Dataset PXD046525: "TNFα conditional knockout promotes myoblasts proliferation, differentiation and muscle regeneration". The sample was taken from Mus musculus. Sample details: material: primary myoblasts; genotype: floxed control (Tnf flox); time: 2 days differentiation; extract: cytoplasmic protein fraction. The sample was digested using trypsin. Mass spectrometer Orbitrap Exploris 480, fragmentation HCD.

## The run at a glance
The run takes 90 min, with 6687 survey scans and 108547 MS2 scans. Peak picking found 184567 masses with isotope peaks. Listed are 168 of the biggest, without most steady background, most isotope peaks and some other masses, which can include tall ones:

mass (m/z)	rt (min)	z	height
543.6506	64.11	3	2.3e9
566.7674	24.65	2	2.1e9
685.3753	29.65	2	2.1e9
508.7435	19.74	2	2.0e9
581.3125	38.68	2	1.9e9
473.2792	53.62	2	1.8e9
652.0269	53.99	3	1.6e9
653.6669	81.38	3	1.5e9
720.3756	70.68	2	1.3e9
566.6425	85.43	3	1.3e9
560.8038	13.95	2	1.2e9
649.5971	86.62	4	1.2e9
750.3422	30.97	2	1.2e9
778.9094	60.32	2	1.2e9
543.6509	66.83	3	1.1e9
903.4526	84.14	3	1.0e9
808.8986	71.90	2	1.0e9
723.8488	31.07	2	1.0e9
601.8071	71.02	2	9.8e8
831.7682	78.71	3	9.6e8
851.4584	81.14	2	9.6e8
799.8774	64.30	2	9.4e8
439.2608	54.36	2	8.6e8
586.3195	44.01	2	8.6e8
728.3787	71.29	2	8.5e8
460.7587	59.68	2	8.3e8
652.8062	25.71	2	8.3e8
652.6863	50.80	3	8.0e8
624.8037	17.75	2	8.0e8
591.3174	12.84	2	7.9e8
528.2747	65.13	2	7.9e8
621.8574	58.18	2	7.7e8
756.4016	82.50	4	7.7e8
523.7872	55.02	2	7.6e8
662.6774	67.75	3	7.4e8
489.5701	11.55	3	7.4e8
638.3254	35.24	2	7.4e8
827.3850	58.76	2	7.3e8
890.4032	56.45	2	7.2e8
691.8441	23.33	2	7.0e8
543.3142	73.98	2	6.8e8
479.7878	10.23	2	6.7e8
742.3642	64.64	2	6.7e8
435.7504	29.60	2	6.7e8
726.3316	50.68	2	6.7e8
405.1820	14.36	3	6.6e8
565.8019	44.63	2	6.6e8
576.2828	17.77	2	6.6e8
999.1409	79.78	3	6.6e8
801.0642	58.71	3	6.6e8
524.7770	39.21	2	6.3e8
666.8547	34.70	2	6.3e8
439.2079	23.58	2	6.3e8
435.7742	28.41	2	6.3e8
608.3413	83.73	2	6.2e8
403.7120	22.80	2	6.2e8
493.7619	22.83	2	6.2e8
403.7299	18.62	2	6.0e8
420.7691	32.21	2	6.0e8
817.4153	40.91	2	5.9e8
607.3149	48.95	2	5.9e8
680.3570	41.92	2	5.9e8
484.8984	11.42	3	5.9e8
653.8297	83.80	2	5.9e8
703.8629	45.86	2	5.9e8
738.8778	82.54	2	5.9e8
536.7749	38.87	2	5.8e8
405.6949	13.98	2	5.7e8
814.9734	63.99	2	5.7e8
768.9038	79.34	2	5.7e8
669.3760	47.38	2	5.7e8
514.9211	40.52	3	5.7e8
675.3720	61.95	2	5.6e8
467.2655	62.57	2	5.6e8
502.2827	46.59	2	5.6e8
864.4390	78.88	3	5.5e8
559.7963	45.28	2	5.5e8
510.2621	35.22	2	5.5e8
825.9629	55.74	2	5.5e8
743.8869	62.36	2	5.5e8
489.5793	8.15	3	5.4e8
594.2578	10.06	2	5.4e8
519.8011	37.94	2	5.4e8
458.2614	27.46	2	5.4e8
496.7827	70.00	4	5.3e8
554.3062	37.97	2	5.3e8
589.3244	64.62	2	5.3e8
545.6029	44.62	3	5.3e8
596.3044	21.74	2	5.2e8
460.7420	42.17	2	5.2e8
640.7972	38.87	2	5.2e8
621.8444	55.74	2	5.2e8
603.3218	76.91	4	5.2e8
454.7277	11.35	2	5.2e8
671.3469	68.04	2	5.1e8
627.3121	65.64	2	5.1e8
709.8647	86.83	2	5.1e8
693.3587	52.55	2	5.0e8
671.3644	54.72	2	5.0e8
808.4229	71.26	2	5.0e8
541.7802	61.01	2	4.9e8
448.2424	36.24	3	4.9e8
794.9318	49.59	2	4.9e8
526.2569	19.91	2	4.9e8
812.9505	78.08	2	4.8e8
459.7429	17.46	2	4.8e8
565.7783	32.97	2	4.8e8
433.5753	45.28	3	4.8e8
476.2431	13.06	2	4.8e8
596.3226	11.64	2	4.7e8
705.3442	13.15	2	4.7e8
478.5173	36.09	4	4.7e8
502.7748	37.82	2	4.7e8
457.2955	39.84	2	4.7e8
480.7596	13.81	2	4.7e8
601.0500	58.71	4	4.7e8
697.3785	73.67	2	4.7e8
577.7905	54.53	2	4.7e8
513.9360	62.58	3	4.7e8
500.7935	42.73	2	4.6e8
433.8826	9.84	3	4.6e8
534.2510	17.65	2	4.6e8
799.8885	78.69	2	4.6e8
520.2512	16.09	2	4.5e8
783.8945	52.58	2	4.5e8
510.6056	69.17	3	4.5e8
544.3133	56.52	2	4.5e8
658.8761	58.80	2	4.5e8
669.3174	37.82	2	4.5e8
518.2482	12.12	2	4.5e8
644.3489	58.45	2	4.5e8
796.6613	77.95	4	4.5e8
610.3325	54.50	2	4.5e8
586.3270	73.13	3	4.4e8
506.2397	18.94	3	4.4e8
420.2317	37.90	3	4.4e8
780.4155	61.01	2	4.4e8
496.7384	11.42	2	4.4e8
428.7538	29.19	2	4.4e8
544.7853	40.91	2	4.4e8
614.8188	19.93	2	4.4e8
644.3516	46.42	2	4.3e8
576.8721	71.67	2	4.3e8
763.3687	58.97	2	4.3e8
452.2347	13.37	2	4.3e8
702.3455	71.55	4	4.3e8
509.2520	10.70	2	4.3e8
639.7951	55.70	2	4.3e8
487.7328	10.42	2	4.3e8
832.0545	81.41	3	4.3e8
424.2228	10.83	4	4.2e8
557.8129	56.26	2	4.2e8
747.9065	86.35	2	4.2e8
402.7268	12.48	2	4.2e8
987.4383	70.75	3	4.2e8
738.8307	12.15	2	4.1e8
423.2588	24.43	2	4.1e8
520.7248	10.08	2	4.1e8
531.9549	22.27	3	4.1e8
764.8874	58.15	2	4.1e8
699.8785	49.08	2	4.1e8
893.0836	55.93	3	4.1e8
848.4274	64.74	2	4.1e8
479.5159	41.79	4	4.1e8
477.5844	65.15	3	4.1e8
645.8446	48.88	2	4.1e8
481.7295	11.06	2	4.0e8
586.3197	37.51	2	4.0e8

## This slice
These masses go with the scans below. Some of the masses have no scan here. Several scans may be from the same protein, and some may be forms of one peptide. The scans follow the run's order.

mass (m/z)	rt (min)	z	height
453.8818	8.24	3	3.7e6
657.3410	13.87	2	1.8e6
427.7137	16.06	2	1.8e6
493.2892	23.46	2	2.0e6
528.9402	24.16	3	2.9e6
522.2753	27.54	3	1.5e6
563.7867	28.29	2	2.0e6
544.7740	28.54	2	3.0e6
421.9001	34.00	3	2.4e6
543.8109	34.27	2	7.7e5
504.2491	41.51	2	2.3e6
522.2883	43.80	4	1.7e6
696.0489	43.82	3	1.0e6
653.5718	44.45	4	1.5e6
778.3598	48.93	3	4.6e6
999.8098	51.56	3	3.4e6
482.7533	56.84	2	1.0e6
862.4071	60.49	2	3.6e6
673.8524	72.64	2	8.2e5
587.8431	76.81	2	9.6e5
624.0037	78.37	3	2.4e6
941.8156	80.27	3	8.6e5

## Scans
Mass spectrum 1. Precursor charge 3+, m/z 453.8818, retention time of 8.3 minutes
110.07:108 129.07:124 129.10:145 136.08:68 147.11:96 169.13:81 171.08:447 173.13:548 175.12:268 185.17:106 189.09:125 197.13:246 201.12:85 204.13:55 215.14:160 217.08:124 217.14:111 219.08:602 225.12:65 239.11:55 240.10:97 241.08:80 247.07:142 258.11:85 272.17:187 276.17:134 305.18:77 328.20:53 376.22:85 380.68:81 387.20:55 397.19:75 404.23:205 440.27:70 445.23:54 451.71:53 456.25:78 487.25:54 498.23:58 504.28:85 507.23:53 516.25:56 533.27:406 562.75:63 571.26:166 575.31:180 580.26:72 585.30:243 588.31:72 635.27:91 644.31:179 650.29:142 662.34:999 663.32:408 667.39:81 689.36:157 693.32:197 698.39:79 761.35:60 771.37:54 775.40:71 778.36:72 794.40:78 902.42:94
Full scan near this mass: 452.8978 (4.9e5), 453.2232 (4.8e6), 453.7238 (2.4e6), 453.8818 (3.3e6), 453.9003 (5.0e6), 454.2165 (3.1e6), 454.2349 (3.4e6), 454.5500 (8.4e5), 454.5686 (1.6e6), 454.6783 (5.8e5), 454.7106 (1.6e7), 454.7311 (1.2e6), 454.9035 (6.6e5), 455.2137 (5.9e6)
Best match: SIEQMDTDHKR (confident)
Source protein: Thyroid hormone receptor interactor 11 (Trip11, B2RY51)
Identified fragments: a2 173.13 | y1 175.12 | b5-H2O 571.26 | imm H 110.07 | y7 902.42 | b2 201.12 | y9²⁺ 580.26 | y3 440.27 | y6 771.37 | y8-NH3²⁺ 507.23 | y7²⁺ 451.71
Likely co-fragmented peptide: KAQQELEEQTR, 3+, precursor 453.90. Ions: y2 276.17 | b3 328.20 | y3 404.23 | b4 456.25 | y4 533.27 | b5 585.30 | b6 698.39 | y6 775.40

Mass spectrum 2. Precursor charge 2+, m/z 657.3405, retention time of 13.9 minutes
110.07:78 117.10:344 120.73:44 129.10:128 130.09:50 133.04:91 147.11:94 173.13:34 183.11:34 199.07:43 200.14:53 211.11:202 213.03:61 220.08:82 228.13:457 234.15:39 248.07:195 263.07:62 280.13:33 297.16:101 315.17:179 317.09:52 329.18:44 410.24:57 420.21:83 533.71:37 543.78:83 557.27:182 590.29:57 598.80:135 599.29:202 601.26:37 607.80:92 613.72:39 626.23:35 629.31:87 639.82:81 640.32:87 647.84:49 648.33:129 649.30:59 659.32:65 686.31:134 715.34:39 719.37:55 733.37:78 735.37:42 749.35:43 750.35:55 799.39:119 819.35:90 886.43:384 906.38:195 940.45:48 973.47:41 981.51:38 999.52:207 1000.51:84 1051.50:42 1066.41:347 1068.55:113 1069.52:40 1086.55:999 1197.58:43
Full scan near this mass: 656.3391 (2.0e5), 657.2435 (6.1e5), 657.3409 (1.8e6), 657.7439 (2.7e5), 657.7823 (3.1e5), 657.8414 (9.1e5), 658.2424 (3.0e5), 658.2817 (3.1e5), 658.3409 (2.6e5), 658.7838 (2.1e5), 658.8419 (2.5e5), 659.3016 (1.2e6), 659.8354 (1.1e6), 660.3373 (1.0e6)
Best match: VQSLSIEHGSEK (confident)
Source protein: Thyroid hormone receptor interactor 11 (Trip11, B2RY51)
Identified fragments: y10 1086.55 | b2 228.13 | y8 886.43 | y9 999.52 | y11-NH3²⁺ 599.29 | b2-NH3 211.11 | y5 557.27 | b3 315.17 | y11-H2O²⁺ 598.80 | y6 686.31 | precursor-H2O²⁺ 648.33 | y1-H2O 129.10 | y7 799.39 | b3-H2O 297.16 | y1 147.11 | y11²⁺ 607.80 | y10²⁺ 543.78 | y4 420.21 | imm H 110.07 | b4-H2O 410.24 | a2 200.14 | y1-NH3 130.09 | int(QSL) 329.18 | y11-NH3 1197.58 | y10-NH3 1069.52

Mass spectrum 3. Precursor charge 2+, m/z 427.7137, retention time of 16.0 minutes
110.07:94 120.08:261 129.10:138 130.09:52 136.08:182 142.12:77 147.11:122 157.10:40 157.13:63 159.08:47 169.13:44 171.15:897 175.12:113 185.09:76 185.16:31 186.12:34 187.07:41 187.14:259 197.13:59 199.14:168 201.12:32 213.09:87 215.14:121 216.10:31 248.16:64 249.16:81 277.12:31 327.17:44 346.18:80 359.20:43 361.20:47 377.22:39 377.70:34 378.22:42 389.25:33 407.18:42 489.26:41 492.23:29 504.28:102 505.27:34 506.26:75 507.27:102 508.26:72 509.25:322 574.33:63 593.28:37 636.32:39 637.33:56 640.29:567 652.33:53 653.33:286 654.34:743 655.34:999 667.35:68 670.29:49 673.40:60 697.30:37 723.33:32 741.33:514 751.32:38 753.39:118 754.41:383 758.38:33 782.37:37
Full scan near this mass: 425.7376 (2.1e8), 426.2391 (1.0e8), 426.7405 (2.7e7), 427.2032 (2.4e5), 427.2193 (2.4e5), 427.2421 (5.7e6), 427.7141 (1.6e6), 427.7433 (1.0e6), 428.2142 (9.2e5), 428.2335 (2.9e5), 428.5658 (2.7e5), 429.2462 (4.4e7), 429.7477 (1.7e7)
Best match: ITMYGNR (probable)
Source protein: Exportin-7 (Xpo7, Q9EPK7)
Identified fragments: y5 640.29 | y6 741.33 | b4 509.25 | a2 187.14 | imm Y 136.08 | b2 215.14 | y1 175.12 | b3 346.18 | b2-H2O 197.13 | y6-H2O 723.33

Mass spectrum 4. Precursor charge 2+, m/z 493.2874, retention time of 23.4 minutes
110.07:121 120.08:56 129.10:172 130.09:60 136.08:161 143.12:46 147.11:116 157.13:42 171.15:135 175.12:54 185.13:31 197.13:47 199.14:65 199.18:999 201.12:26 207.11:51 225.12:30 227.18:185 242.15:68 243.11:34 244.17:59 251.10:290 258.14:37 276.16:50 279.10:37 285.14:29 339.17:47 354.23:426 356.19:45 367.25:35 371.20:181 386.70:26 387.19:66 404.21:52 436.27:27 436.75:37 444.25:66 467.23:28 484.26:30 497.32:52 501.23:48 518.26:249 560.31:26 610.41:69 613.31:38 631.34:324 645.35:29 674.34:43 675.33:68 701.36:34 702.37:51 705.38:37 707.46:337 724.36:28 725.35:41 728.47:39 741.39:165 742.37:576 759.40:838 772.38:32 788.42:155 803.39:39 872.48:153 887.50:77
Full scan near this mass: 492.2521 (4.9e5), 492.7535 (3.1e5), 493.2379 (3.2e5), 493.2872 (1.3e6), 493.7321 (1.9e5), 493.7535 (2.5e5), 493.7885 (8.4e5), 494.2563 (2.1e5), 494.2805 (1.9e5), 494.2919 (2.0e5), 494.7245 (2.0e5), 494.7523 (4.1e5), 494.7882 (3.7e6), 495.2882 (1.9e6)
Best match: LIQLNQEK (confident)
Source protein: Thyroid hormone receptor interactor 11 (Trip11, B2RY51)
Identified fragments: a2 199.18 | y6 759.40 | y6-NH3 742.37 | y5 631.34 | y4 518.26 | b2 227.18 | y6-H2O²⁺ 371.20 | y1-H2O 129.10 | y6-H2O 741.39 | y7 872.48 | y1 147.11 | int(IQ) 242.15 | y3-NH3 387.19 | y1-NH3 130.09 | y3 404.21 | y2 276.16 | y4-NH3 501.23 | int(QLN) 356.19 | y7²⁺ 436.75 | y2-H2O 258.14 | int(NQ) 243.11

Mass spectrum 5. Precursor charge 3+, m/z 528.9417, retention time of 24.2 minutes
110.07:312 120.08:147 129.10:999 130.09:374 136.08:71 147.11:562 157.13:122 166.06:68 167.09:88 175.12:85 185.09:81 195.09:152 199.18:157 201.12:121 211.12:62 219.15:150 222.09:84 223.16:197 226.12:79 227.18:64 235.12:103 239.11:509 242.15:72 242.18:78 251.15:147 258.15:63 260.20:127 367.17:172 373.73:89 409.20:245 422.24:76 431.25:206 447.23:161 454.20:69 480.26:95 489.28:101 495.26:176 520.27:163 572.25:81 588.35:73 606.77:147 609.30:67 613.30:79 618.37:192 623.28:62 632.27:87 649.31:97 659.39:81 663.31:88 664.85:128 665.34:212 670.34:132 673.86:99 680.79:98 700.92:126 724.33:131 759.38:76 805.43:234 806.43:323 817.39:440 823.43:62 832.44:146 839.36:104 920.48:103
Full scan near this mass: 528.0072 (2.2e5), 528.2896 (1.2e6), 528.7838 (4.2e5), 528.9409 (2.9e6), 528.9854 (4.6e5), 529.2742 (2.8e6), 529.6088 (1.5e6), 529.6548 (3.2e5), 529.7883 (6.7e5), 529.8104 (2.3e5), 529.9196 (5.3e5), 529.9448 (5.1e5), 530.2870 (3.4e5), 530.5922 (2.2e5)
Best match: THQLEDDKMNIIK (confident)
Source protein: Thyroid hormone receptor interactor 11 (Trip11, B2RY51)
Identified fragments: y1-H2O 129.10 | y1 147.11 | b2 239.11 | y1-NH3 130.09 | imm H 110.07 | y11-NH3²⁺ 665.34 | y7²⁺ 431.25 | y5 618.37 | y12³⁺ 495.26 | b3 367.17 | b10²⁺ 606.77 | b6 724.33 | y11-H2O²⁺ 664.85 | y2 260.20 | b7 839.36 | y11²⁺ 673.86 | b4 480.26 | y6²⁺ 373.73 | b11²⁺ 663.31 | b5 609.30 | a2 211.12

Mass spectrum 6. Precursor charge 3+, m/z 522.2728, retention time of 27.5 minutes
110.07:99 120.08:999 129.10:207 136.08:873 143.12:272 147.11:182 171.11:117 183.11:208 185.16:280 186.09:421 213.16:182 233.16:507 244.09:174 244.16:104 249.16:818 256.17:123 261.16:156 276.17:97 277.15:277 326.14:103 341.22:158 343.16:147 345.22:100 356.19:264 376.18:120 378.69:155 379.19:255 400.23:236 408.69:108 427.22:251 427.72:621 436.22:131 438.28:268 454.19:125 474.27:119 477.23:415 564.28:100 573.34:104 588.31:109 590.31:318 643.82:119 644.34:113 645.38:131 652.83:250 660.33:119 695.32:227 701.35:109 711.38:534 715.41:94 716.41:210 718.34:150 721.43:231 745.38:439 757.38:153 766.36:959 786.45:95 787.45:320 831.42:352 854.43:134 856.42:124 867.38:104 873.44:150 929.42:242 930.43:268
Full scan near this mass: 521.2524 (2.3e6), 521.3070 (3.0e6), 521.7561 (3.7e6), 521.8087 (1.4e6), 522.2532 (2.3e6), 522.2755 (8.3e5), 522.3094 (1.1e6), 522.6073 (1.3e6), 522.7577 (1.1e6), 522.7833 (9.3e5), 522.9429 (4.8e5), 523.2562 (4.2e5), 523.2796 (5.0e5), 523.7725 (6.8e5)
Best match: FLETESHPSVPPPK (confident)
Source protein: Thyroid hormone receptor interactor 11 (Trip11, B2RY51)
Identified fragments: imm F 120.08 | a2 233.16 | y4 438.28 | y12²⁺ 652.83 | y7 721.43 | y1-H2O 129.10 | y1 147.11 | y3 341.22 | b2 261.16 | y12-H2O²⁺ 643.82 | y3²⁺ 171.11 | y11²⁺ 588.31 | y2 244.16 | b10²⁺ 564.28 | imm H 110.07
Likely co-fragmented peptide: AAIAAAAAAAAAK, 2+, precursor 521.31. Ions: b3 256.17 | y7 573.34 | y9 715.41 | y10 786.45

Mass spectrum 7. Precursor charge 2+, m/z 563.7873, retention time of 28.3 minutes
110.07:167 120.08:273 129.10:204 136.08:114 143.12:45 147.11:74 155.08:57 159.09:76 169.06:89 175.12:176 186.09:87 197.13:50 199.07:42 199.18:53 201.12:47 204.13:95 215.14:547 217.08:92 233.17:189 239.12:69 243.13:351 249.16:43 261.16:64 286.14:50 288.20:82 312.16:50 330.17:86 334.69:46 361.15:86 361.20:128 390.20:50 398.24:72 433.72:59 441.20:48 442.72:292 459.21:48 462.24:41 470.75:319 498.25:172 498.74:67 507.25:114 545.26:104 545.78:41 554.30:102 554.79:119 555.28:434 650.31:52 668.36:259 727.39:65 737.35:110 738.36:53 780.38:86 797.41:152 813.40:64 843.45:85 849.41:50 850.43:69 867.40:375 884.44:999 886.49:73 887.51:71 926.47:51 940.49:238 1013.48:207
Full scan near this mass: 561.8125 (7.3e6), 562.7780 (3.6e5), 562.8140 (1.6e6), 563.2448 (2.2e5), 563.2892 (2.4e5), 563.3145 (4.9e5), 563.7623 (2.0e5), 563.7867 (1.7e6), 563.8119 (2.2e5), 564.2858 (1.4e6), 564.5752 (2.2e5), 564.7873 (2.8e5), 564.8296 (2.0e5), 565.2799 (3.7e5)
Best match: LESELGHWR (confident)
Source protein: Thyroid hormone receptor interactor 11 (Trip11, B2RY51)
Identified fragments: y7 884.44 | a2 215.14 | y4 555.28 | b2 243.13 | y7²⁺ 442.72 | y5 668.36 | y8 1013.48 | y1 175.12 | imm H 110.07 | y6 797.41 | y2 361.20 | precursor-H2O²⁺ 554.79 | y8²⁺ 507.25 | int(ES) 217.08 | y6-NH3 780.38 | b3 330.17 | imm W 159.09 | y7-H2O²⁺ 433.72 | b3-H2O 312.16 | y6-H2O²⁺ 390.20 | b4-H2O 441.20 | b4 459.21 | y5²⁺ 334.69 | int(ES-H2O) 199.07

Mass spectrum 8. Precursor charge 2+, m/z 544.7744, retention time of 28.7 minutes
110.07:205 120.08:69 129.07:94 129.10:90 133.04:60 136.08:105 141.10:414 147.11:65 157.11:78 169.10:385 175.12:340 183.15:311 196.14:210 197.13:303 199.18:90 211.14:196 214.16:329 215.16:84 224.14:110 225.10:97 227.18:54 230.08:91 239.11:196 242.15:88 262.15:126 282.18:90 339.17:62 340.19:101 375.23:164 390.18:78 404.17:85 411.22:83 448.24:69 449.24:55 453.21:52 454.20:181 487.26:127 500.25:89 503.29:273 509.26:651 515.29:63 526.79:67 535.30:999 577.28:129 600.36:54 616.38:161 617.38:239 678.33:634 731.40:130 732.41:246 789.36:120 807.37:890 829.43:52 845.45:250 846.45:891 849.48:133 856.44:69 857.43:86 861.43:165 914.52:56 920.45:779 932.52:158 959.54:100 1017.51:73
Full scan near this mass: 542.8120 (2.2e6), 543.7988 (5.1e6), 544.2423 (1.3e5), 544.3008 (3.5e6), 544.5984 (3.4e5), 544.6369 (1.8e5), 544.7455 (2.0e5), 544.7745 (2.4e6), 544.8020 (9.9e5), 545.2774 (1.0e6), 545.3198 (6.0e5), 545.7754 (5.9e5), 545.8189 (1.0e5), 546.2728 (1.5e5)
Best match: APLETELC(cam)R (confident)
Source protein: Thyroid hormone receptor interactor 11 (Trip11, B2RY51)
Identified fragments: y6 807.37 | y7 920.45 | y8²⁺ 509.26 | y5 678.33 | a2 141.10 | b2 169.10 | y1 175.12 | y4 577.28 | y6-H2O 789.36 | int(PLE) 340.19 | b3 282.18 | y8-H2O²⁺ 500.25 | b4 411.22 | y1-H2O 157.11 | y8 1017.51 | y3 448.24 | imm C(cam) 133.04

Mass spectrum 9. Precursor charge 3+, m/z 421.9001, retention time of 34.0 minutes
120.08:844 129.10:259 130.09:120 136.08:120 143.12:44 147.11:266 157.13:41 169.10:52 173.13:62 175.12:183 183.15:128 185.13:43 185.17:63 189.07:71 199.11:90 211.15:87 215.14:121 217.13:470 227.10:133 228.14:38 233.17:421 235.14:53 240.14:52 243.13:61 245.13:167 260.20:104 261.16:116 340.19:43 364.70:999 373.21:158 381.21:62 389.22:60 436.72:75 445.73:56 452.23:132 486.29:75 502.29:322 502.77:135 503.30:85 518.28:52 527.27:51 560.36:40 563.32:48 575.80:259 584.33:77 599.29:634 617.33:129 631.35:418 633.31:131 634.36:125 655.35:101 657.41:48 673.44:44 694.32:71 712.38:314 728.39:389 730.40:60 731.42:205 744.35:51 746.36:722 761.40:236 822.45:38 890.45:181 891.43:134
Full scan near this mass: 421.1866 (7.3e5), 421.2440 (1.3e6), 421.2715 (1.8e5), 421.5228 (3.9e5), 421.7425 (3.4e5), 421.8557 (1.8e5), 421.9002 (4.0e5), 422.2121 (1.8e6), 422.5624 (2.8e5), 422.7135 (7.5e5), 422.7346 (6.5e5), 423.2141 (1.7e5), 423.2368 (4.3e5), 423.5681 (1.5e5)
Best match: LFLEKDEEIK (confident)
Source protein: Thyroid hormone receptor interactor 11 (Trip11, B2RY51)
Identified fragments: b6-H2O²⁺ 364.70 | imm F 120.08 | a2 233.17 | b6-H2O 728.39 | y1 147.11 | y1-H2O 129.10 | y9²⁺ 575.80 | y6 761.40 | y7 890.45 | y5 633.31 | y1-NH3 130.09 | b2 261.16 | y2 260.20 | y7-H2O²⁺ 436.72 | y6²⁺ 381.21 | y7²⁺ 445.73 | y4 518.28

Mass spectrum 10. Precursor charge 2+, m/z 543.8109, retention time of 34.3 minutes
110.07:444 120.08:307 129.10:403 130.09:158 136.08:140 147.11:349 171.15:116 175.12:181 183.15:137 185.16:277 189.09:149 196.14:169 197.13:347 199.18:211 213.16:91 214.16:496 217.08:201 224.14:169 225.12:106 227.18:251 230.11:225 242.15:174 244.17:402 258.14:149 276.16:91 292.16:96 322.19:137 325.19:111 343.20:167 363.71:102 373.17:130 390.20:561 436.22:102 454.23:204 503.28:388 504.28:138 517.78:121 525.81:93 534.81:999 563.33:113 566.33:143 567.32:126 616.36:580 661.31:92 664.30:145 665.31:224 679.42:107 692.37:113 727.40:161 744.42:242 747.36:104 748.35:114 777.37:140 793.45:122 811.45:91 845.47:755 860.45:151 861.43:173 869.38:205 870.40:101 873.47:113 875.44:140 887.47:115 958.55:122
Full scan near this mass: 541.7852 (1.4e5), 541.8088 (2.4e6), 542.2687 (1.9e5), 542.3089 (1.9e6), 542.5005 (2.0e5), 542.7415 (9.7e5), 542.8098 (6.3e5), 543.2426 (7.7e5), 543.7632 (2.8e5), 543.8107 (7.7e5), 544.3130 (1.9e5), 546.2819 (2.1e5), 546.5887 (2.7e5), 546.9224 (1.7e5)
Best match: QLTQLINEK (confident)
Source protein: Thyroid hormone receptor interactor 11 (Trip11, B2RY51)
Identified fragments: precursor-H2O²⁺ 534.81 | y7 845.47 | y5 616.36 | y3 390.20 | a2 214.16 | y1-H2O 129.10 | y4 503.28 | y1 147.11 | int(LI) 227.18 | y6 744.42 | int(TQ) 230.11 | int(LI-CO) 199.18 | b4-NH3 454.23 | b2 242.15 | b2-H2O 224.14 | b3 343.20 | y6-NH3 727.40 | y1-NH3 130.09 | y2-H2O 258.14 | b5-H2O 566.33 | y3-NH3 373.17 | y8 958.55 | b7-H2O 793.45 | b3-H2O 325.19 | b6-H2O 679.42 | b2-NH3 225.12 | y6-H2O²⁺ 363.71 | y2 276.16

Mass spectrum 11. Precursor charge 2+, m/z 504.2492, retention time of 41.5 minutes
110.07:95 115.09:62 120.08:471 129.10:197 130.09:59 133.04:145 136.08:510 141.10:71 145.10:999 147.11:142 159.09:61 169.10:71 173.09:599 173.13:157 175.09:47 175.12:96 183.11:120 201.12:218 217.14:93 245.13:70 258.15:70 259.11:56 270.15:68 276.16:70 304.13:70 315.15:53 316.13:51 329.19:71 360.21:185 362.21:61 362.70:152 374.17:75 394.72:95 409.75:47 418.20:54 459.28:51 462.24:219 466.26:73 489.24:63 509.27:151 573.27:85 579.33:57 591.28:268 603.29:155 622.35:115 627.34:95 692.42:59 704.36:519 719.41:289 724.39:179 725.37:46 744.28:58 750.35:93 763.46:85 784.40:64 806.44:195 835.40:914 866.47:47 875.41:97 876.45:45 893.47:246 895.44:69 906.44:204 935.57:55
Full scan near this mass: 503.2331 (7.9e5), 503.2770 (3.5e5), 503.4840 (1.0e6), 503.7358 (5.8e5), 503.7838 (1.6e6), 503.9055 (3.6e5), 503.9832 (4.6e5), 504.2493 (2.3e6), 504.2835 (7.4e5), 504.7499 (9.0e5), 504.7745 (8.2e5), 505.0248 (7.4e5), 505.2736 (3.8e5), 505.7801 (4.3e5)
Best match: TAMLEWEK (confident)
Source protein: Thyroid hormone receptor interactor 11 (Trip11, B2RY51)
Identified fragments: a2 145.10 | y6 835.40 | b2 173.09 | y5 704.36 | y4 591.28 | y3 462.24 | y7 906.44 | y1-H2O 129.10 | y1 147.11 | int(ML-CO) 217.14 | y4-H2O 573.27 | int(MLE) 374.17 | int(ML) 245.13 | b3 304.13 | y2-H2O 258.15 | y2 276.16 | imm W 159.09 | y1-NH3 130.09 | y6²⁺ 418.20 | int(EW) 316.13
Likely co-fragmented peptide: GWALLHPGR, 2+, precursor 503.78. Ions: y1 175.12 | b3 315.15 | y3 329.19 | y4 466.26 | y5 579.33 | y6 692.42 | y7 763.46

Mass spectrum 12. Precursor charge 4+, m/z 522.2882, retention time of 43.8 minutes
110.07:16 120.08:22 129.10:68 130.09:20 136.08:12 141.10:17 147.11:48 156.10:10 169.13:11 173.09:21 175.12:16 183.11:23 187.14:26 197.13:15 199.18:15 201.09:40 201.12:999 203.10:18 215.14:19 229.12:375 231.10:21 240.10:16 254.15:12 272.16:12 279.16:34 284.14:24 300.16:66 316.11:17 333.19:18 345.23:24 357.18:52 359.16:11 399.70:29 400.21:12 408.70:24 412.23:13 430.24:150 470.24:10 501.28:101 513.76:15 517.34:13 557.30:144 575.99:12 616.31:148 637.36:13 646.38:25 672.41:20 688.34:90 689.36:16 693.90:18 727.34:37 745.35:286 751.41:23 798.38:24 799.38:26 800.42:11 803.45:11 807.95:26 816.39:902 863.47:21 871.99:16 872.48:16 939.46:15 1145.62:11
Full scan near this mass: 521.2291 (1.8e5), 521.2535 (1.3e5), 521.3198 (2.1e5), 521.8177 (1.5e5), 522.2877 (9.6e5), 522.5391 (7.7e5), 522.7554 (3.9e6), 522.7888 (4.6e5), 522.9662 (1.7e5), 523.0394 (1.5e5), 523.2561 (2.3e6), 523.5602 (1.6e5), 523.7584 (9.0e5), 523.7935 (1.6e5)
Best match: LTEQLDLKEEQIEELKK (probable)
Source protein: Thyroid hormone receptor interactor 11 (Trip11, B2RY51)
Identified fragments: y12³⁺ 501.28 | y1-H2O 129.10 | y1 147.11 | y13²⁺ 807.95 | a2 187.14 | y5 646.38 | y12²⁺ 751.41 | y14-NH3²⁺ 863.47 | y1-NH3 130.09 | b2 215.14 | y11²⁺ 693.90 | y14²⁺ 871.99 | b2-H2O 197.13 | y4 517.34 | y10²⁺ 637.36 | y9 1145.62
Likely co-fragmented peptide: DLAEDAPWK, 2+, precursor 522.75. Ions: b2 229.12 | b3 300.16 | y2 333.19 | y3 430.24 | y5 616.31 | y6 745.35 | y7 816.39

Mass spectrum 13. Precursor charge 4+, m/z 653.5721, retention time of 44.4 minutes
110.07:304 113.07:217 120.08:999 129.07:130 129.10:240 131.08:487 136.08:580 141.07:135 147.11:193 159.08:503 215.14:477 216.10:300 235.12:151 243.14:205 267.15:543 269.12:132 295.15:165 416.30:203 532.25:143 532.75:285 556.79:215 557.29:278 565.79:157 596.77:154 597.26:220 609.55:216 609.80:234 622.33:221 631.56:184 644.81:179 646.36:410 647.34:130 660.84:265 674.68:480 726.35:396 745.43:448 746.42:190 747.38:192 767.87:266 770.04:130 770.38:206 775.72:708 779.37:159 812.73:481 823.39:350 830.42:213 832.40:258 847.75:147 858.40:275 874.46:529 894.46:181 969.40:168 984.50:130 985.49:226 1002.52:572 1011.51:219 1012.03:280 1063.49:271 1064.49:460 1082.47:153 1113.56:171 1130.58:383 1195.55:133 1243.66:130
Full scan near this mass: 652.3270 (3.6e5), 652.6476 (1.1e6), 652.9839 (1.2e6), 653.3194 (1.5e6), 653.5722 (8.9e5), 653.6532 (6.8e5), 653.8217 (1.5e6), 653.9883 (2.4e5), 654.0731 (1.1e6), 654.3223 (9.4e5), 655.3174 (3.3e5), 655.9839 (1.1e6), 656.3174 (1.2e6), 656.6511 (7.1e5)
Best match: ASQSSEPHESSQLLQQEVDDLRK (confident)
Source protein: Thyroid hormone receptor interactor 11 (Trip11, B2RY51)
Identified fragments: y20³⁺ 775.72 | y8 1002.52 | y7 874.46 | b2 159.08 | a2 131.08 | y17³⁺ 674.68 | y6 745.43 | y5 646.36 | y9 1130.58 | imm H 110.07 | int(SQ) 216.10 | y9-NH3²⁺ 557.29 | y1-H2O 129.10 | y8-NH3 985.49 | y10²⁺ 622.33 | y17²⁺ 1011.51 | y9-H2O²⁺ 556.79 | y3 416.30 | y1 147.11 | y15²⁺ 894.46 | y9-NH3 1113.56 | y9²⁺ 565.79 | int(PH) 235.12 | b2-H2O 141.07 | b3-H2O 269.12 | y8-H2O 984.50 | y10 1243.66

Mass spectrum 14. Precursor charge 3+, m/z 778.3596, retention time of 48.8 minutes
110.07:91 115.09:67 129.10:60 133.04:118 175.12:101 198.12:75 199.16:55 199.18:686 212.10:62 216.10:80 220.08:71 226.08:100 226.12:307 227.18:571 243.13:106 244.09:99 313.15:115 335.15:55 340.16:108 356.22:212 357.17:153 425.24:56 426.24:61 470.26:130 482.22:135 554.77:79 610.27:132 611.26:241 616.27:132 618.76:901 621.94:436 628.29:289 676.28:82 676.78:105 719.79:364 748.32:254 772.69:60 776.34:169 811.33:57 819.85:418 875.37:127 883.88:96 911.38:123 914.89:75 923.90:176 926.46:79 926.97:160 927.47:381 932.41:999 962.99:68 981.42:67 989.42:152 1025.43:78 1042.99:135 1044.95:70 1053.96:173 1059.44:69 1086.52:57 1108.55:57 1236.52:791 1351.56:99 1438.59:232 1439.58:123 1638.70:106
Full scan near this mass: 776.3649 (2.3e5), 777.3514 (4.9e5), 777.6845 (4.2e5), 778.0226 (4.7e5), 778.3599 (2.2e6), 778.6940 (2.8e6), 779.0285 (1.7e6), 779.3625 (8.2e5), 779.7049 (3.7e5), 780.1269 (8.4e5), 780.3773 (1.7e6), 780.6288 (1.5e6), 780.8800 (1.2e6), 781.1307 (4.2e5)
Best match: ILENPQSLSDPNNYHEFC(cam)R (confident)
Source protein: Exportin-7 (Xpo7, Q9EPK7)
Identified fragments: y15²⁺ 932.41 | y9²⁺ 618.76 | y9 1236.52 | a2 199.18 | b2 227.18 | y13²⁺ 819.85 | y11²⁺ 719.79 | int(PQ) 226.12 | int(PQSLSD) 628.29 | y5 748.32 | y4 611.26 | y11 1438.59 | b3 356.22 | y15-NH3²⁺ 923.90 | y17²⁺ 1053.96 | y12²⁺ 776.34 | y16²⁺ 989.42 | y3 482.22 | b4 470.26 | y14-NH3²⁺ 875.37 | y6 911.38 | imm C(cam) 133.04 | int(PQS) 313.15 | int(NPQ) 340.16 | int(LE) 243.13 | y13 1638.70 | y10²⁺ 13C 676.78 | y1 175.12 | int(EN-H2O) 226.08 | int(EN) 244.09 | y10 1351.56 | y14²⁺ 883.88 | imm H 110.07 | y10²⁺ 676.28 | int(QS) 216.10 | y7 1025.43 | int(PQ-CO) 198.12 | y17-H2O²⁺ 1044.95 | int(NP) 212.10 | int(PQSL) 426.24 | precursor-NH3³⁺ 772.69 | y13-NH3²⁺ 811.33 | y2 335.15

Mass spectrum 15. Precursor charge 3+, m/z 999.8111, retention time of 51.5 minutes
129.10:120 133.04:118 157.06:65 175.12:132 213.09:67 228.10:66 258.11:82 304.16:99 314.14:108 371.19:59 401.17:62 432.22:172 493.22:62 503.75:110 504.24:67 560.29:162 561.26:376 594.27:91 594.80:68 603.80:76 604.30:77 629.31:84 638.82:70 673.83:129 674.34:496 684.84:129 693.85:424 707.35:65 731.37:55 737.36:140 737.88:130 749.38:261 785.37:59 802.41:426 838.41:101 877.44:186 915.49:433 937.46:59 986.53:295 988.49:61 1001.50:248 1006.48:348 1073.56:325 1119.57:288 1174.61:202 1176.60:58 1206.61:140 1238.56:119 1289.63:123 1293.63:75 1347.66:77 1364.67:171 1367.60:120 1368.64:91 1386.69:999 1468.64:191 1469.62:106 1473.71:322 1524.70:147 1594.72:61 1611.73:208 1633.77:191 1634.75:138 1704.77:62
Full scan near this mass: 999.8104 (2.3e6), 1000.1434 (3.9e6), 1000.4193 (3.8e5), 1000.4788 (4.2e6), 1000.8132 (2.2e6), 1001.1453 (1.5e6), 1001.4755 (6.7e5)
Best match: KYEQTVQELSSAC(cam)SPDTSALQLEQER (confident)
Source protein: Thyroid hormone receptor interactor 11 (Trip11, B2RY51)
Identified fragments: y12 1386.69 | y5 674.34 | y7 915.49 | y6 802.41 | y12²⁺ 693.85 | y4 561.26 | b8 1006.48 | y9 1073.56 | y13 1473.71 | y8 986.53 | b9 1119.57 | b6 749.38 | b14 1611.73 | y10 1174.61 | b7 877.44 | y3 432.22 | b12 1364.67 | b9²⁺ 560.29 | b13 1524.70 | b10 1206.61 | y13²⁺ 737.36 | y1 175.12 | b12-H2O²⁺ 673.83 | y12-H2O²⁺ 684.84 | y11 1289.63 | imm C(cam) 133.04 | b8²⁺ 503.75 | int(PDT) 314.14 | y2 304.16 | int(EQ) 258.11 | b10²⁺ 13C 604.30 | b10²⁺ 603.80 | b11 1293.63 | b10-H2O²⁺ 594.80 | int(PD) 213.09 | int(SPDT) 401.17 | y15 1704.77 | y6-NH3 785.37 | int(QEL) 371.19 | b6-H2O 731.37

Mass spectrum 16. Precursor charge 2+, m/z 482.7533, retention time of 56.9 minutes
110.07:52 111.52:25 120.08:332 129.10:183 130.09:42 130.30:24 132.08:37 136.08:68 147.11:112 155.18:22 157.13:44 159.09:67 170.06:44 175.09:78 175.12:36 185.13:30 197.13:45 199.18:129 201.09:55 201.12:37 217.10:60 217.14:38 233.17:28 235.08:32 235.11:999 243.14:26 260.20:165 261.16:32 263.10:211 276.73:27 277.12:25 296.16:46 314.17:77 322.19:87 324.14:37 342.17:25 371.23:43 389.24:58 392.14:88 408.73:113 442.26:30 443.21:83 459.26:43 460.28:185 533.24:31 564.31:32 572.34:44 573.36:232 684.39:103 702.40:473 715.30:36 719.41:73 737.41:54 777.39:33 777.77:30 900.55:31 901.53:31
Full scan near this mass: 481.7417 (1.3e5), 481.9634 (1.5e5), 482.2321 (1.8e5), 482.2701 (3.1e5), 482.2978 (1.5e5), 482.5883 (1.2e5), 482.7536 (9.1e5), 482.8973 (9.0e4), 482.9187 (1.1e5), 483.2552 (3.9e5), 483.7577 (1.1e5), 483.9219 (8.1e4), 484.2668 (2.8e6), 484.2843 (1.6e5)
Best match: DFEIAELK (confident)
Source protein: Thyroid hormone receptor interactor 11 (Trip11, B2RY51)
Identified fragments: a2 235.11 | y6 702.40 | imm F 120.08 | y5 573.36 | b2 263.10 | y4 460.28 | y1-H2O 129.10 | y2 260.20 | y1 147.11 | y6-H2O 684.39 | b3 392.14 | int(EIAE) 443.21 | int(EIA) 314.17 | y3 389.24 | int(AE) 201.09 | int(EIA-H2O) 296.16 | int(IA-CO) 157.13 | y3-H2O 371.23 | y1-NH3 130.09 | int(IA) 185.13 | y4-H2O 442.26 | int(EI) 243.14 | int(FE) 277.12

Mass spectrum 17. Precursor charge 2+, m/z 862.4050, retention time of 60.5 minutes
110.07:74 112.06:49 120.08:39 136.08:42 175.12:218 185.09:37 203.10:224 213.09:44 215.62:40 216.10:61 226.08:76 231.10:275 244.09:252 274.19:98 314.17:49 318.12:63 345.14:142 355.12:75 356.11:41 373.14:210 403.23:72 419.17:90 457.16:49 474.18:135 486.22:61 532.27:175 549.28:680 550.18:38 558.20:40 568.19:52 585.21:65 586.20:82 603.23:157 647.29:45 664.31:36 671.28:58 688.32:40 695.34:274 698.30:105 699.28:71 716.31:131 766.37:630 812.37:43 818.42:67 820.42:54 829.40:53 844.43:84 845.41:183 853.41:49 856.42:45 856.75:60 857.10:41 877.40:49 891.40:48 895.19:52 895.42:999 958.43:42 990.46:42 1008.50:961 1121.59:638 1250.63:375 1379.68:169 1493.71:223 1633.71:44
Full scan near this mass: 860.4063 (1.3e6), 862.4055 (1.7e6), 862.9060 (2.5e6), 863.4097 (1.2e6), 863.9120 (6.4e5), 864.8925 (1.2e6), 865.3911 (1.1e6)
Best match: TENEELLEAYEEVR (confident)
Source protein: Thyroid hormone receptor interactor 11 (Trip11, B2RY51)
Identified fragments: y7 895.42 | y8 1008.50 | y9 1121.59 | y6 766.37 | y10 1250.63 | b2 231.10 | y5 695.34 | int(EN) 244.09 | a2 203.10 | y12 1493.71 | y1 175.12 | int(ENE) 373.14 | y4 532.27 | y11 1379.68 | b5 603.23 | b3 345.14 | b4 474.18 | b6 716.31 | b6-H2O 698.30 | y2 274.19 | b5-NH3 586.20 | int(EN-H2O) 226.08 | int(ENE-H2O) 355.12 | y3 403.23 | b6-NH3 699.28 | b5-H2O 585.21 | int(NEEL) 486.22 | int(EN-CO) 216.10 | b7 829.40 | y7-H2O 877.40 | int(LEA) 314.17 | b4-NH3 457.16 | b2-H2O 213.09 | b7-NH3 812.37 | b8 958.43 | imm Y 136.08

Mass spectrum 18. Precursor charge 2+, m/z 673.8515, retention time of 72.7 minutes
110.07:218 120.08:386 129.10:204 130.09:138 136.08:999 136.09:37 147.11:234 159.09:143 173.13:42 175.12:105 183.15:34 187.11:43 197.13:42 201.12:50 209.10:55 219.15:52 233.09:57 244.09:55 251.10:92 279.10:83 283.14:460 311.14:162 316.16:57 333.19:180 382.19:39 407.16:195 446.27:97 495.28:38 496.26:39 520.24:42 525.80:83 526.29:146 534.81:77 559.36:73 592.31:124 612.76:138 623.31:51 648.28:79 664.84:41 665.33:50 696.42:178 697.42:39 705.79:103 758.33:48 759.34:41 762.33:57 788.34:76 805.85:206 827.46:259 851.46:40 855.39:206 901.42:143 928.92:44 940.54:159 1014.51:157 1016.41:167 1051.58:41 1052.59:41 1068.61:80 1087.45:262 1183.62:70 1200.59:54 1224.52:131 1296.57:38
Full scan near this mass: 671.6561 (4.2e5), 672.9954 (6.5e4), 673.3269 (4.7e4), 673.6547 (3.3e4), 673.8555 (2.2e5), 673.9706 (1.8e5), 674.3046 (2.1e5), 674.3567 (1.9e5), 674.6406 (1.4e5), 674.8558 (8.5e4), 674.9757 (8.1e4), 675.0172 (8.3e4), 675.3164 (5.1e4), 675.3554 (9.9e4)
Best match: YDQLMHLLWK (confident)
Source protein: NADH-ubiquinone oxidoreductase chain 1 (Mtnd1, P03888)
Identified fragments: imm Y 136.08 | y6 827.46 | y1 147.11 | imm H 110.07 | y1-H2O 129.10 | b3 407.16 | y2 333.19 | y5 696.42 | y7 940.54 | b8 1014.51 | y8-NH3²⁺ 526.29 | b7 901.42 | imm W 159.09 | y1-NH3 130.09 | y9²⁺ 592.31 | y3 446.27 | a2 251.10 | b2 279.10 | y8 1068.61 | y8²⁺ 534.81 | b6 788.34 | y4 559.36 | y9 1183.62 | int(DQ) 244.09 | b9 1200.59 | precursor-NH3²⁺ 665.33 | b4 520.24 | y8-NH3 13C 1052.59 | y8-NH3 1051.58 | precursor-H2O²⁺ 664.84 | int(LMH) 382.19 | int(LMHL) 495.28

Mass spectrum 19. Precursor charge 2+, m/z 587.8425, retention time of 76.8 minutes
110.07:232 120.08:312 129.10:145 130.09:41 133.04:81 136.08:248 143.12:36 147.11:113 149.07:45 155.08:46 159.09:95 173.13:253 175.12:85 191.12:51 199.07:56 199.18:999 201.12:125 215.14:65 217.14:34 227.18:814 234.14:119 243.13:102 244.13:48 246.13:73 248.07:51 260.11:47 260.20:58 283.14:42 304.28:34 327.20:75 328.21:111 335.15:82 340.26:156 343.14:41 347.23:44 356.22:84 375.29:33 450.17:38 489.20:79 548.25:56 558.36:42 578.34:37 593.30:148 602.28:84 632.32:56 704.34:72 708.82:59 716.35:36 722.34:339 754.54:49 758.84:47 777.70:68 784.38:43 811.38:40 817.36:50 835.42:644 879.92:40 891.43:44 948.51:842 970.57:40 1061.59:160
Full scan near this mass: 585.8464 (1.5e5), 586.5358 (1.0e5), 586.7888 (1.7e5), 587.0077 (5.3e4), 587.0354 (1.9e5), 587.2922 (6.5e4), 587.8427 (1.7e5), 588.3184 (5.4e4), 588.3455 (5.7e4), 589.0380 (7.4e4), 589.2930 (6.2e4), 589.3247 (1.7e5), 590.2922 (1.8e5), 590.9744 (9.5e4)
Best match: ILILEMDISK (confident)
Source protein: Thyroid hormone receptor interactor 11 (Trip11, B2RY51)
Identified fragments: a2 199.18 | y8 948.51 | b2 227.18 | y7 835.42 | y6 722.34 | int(IS-CO) 173.13 | y9 1061.59 | b3 340.26 | y5 593.30 | y1-H2O 129.10 | int(IS) 201.12 | y2 234.14 | y1 147.11 | int(LE) 243.13 | int(ILE) 356.22 | int(LEMD) 489.20 | int(LE-CO) 215.14 | y3 347.23 | y1-NH3 130.09

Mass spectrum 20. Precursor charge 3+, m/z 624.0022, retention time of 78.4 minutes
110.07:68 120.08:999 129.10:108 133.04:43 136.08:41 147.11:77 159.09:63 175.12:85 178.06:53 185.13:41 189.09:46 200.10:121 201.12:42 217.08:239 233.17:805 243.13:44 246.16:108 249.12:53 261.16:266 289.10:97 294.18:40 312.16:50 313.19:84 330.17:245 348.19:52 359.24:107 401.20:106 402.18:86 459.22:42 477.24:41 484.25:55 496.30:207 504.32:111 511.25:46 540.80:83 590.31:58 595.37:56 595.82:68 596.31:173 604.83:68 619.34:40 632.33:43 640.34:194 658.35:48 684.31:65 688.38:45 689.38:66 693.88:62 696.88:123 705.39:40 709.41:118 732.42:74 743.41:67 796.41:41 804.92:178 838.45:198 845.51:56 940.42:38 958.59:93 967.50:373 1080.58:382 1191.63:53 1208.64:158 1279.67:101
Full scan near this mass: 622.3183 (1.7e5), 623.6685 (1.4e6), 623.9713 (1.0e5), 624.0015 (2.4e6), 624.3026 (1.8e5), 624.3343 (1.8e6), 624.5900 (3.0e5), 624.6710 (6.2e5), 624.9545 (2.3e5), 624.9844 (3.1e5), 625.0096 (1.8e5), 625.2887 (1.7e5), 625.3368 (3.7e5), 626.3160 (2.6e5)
Best match: FLSELAQLEENVHLAR via the M+1 peak (probable)
Identified fragments: imm F 120.08 | a2 233.17 | y9 1080.58 | y8 967.50 | b2 261.16 | int(LSE) 330.17 | int(SE) 217.08 | y4 496.30 | y7 838.45 | y11²⁺ 640.34 | y14²⁺ 804.92 | y10-NH3²⁺ 596.31 | y10 1208.64 | y12²⁺ 696.88 | int(AQ) 200.10 | y6 709.41 | y2 246.16 | y3 359.24 | int(SELA) 401.20 | y11 1279.67 | y1 175.12 | int(LAQ) 313.19 | y9²⁺ 540.80 | y10²⁺ 604.83 | y10-H2O²⁺ 595.82 | imm H 110.07 | b5 590.31 | y5 595.37 | y8²⁺ 484.25 | b3 348.19 | int(LSE-H2O) 312.16 | int(SE-CO) 189.09 | int(EL) 243.13 | b4-H2O 459.22 | int(LS) 201.12 | b4 477.24 | int(LA) 185.13 | y14-NH3²⁺ 796.41

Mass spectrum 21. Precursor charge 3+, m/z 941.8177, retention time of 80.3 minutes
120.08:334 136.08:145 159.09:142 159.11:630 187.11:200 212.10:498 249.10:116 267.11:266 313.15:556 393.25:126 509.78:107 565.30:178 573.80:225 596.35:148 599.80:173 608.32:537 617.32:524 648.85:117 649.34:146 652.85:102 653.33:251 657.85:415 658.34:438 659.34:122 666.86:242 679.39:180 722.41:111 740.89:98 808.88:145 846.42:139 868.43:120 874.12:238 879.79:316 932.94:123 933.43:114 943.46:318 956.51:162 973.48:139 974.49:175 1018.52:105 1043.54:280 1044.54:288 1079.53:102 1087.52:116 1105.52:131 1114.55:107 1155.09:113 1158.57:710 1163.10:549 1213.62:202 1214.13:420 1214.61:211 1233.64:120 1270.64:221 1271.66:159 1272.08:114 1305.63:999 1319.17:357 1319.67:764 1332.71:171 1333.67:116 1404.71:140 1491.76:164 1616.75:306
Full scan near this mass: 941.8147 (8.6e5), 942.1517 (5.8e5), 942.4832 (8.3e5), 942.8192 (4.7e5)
Best match: SVPNTPLRPNQQSVFN(deam)SSFSELFVK (confident)
Source protein: Thyroid hormone receptor interactor 11 (Trip11, B2RY51)
Identified fragments: y11 1305.63 | y23²⁺ 13C 1319.67 | y10 1158.57 | a2 159.11 | int(PNT) 313.15 | y20²⁺ 1163.10 | int(PN) 212.10 | b12-NH3²⁺ 658.34 | y21²⁺ 13C 1214.13 | b12-H2O²⁺ 657.85 | y23²⁺ 1319.17 | imm F 120.08 | y23³⁺ 879.79 | y9 13C 1044.54 | y9 1043.54 | y11²⁺ 653.33 | b12²⁺ 666.86 | y22²⁺ 1270.64 | y21²⁺ 1213.62 | b2 187.11 | int(PNTPLR) 679.39 | b12 1332.71 | y13 1491.76 | y8 956.51 | y12 1404.71 | y3 393.25 | y6 722.41

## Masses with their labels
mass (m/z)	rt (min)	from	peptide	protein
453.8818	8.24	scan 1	SIEQMDTDHKR	Trip11
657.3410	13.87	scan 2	VQSLSIEHGSEK	Trip11
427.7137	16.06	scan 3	ITMYGNR	Xpo7
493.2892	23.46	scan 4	LIQLNQEK	Trip11
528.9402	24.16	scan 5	THQLEDDKMNIIK	Trip11
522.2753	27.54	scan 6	FLETESHPSVPPPK	Trip11
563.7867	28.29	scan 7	LESELGHWR	Trip11
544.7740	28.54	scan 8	APLETELC(cam)R	Trip11
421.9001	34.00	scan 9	LFLEKDEEIK	Trip11
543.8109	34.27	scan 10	QLTQLINEK	Trip11
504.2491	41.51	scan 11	TAMLEWEK	Trip11
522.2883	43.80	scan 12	LTEQLDLKEEQIEELKK	Trip11
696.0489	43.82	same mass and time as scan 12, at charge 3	LTEQLDLKEEQIEELKK	Trip11
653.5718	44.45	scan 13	ASQSSEPHESSQLLQQEVDDLRK	Trip11
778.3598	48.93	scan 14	ILENPQSLSDPNNYHEFC(cam)R	Xpo7
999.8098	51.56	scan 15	KYEQTVQELSSAC(cam)SPDTSALQLEQER	Trip11
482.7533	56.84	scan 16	DFEIAELK	Trip11
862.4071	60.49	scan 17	TENEELLEAYEEVR	Trip11
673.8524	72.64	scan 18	YDQLMHLLWK	Mtnd1
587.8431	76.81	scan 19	ILILEMDISK	Trip11
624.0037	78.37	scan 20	FLSELAQLEENVHLAR via the M+1 peak	-
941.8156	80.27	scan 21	SVPNTPLRPNQQSVFN(deam)SSFSELFVK	Trip11

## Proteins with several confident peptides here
- Scans 1, 2, 4, 5, 6, 7, 8, 9, 10, 11, 12, 13, 15, 16, 17, 19 and 21: 17 peptides of Thyroid hormone receptor interactor 11 (Trip11, B2RY51). These scans cover residues 185-193, 543-555, 677-690, 708-724, 735-776, 778-788, 802-810, 954-963, 996-1007, 1329-1351, 1448-1457, 1733-1749 and 1839-1877 of its 1976 residues.
- Scans 3 and 14: 2 peptides of Exportin-7 (Xpo7, Q9EPK7). These scans cover residues 314-332 and 806-812 of its 1087 residues.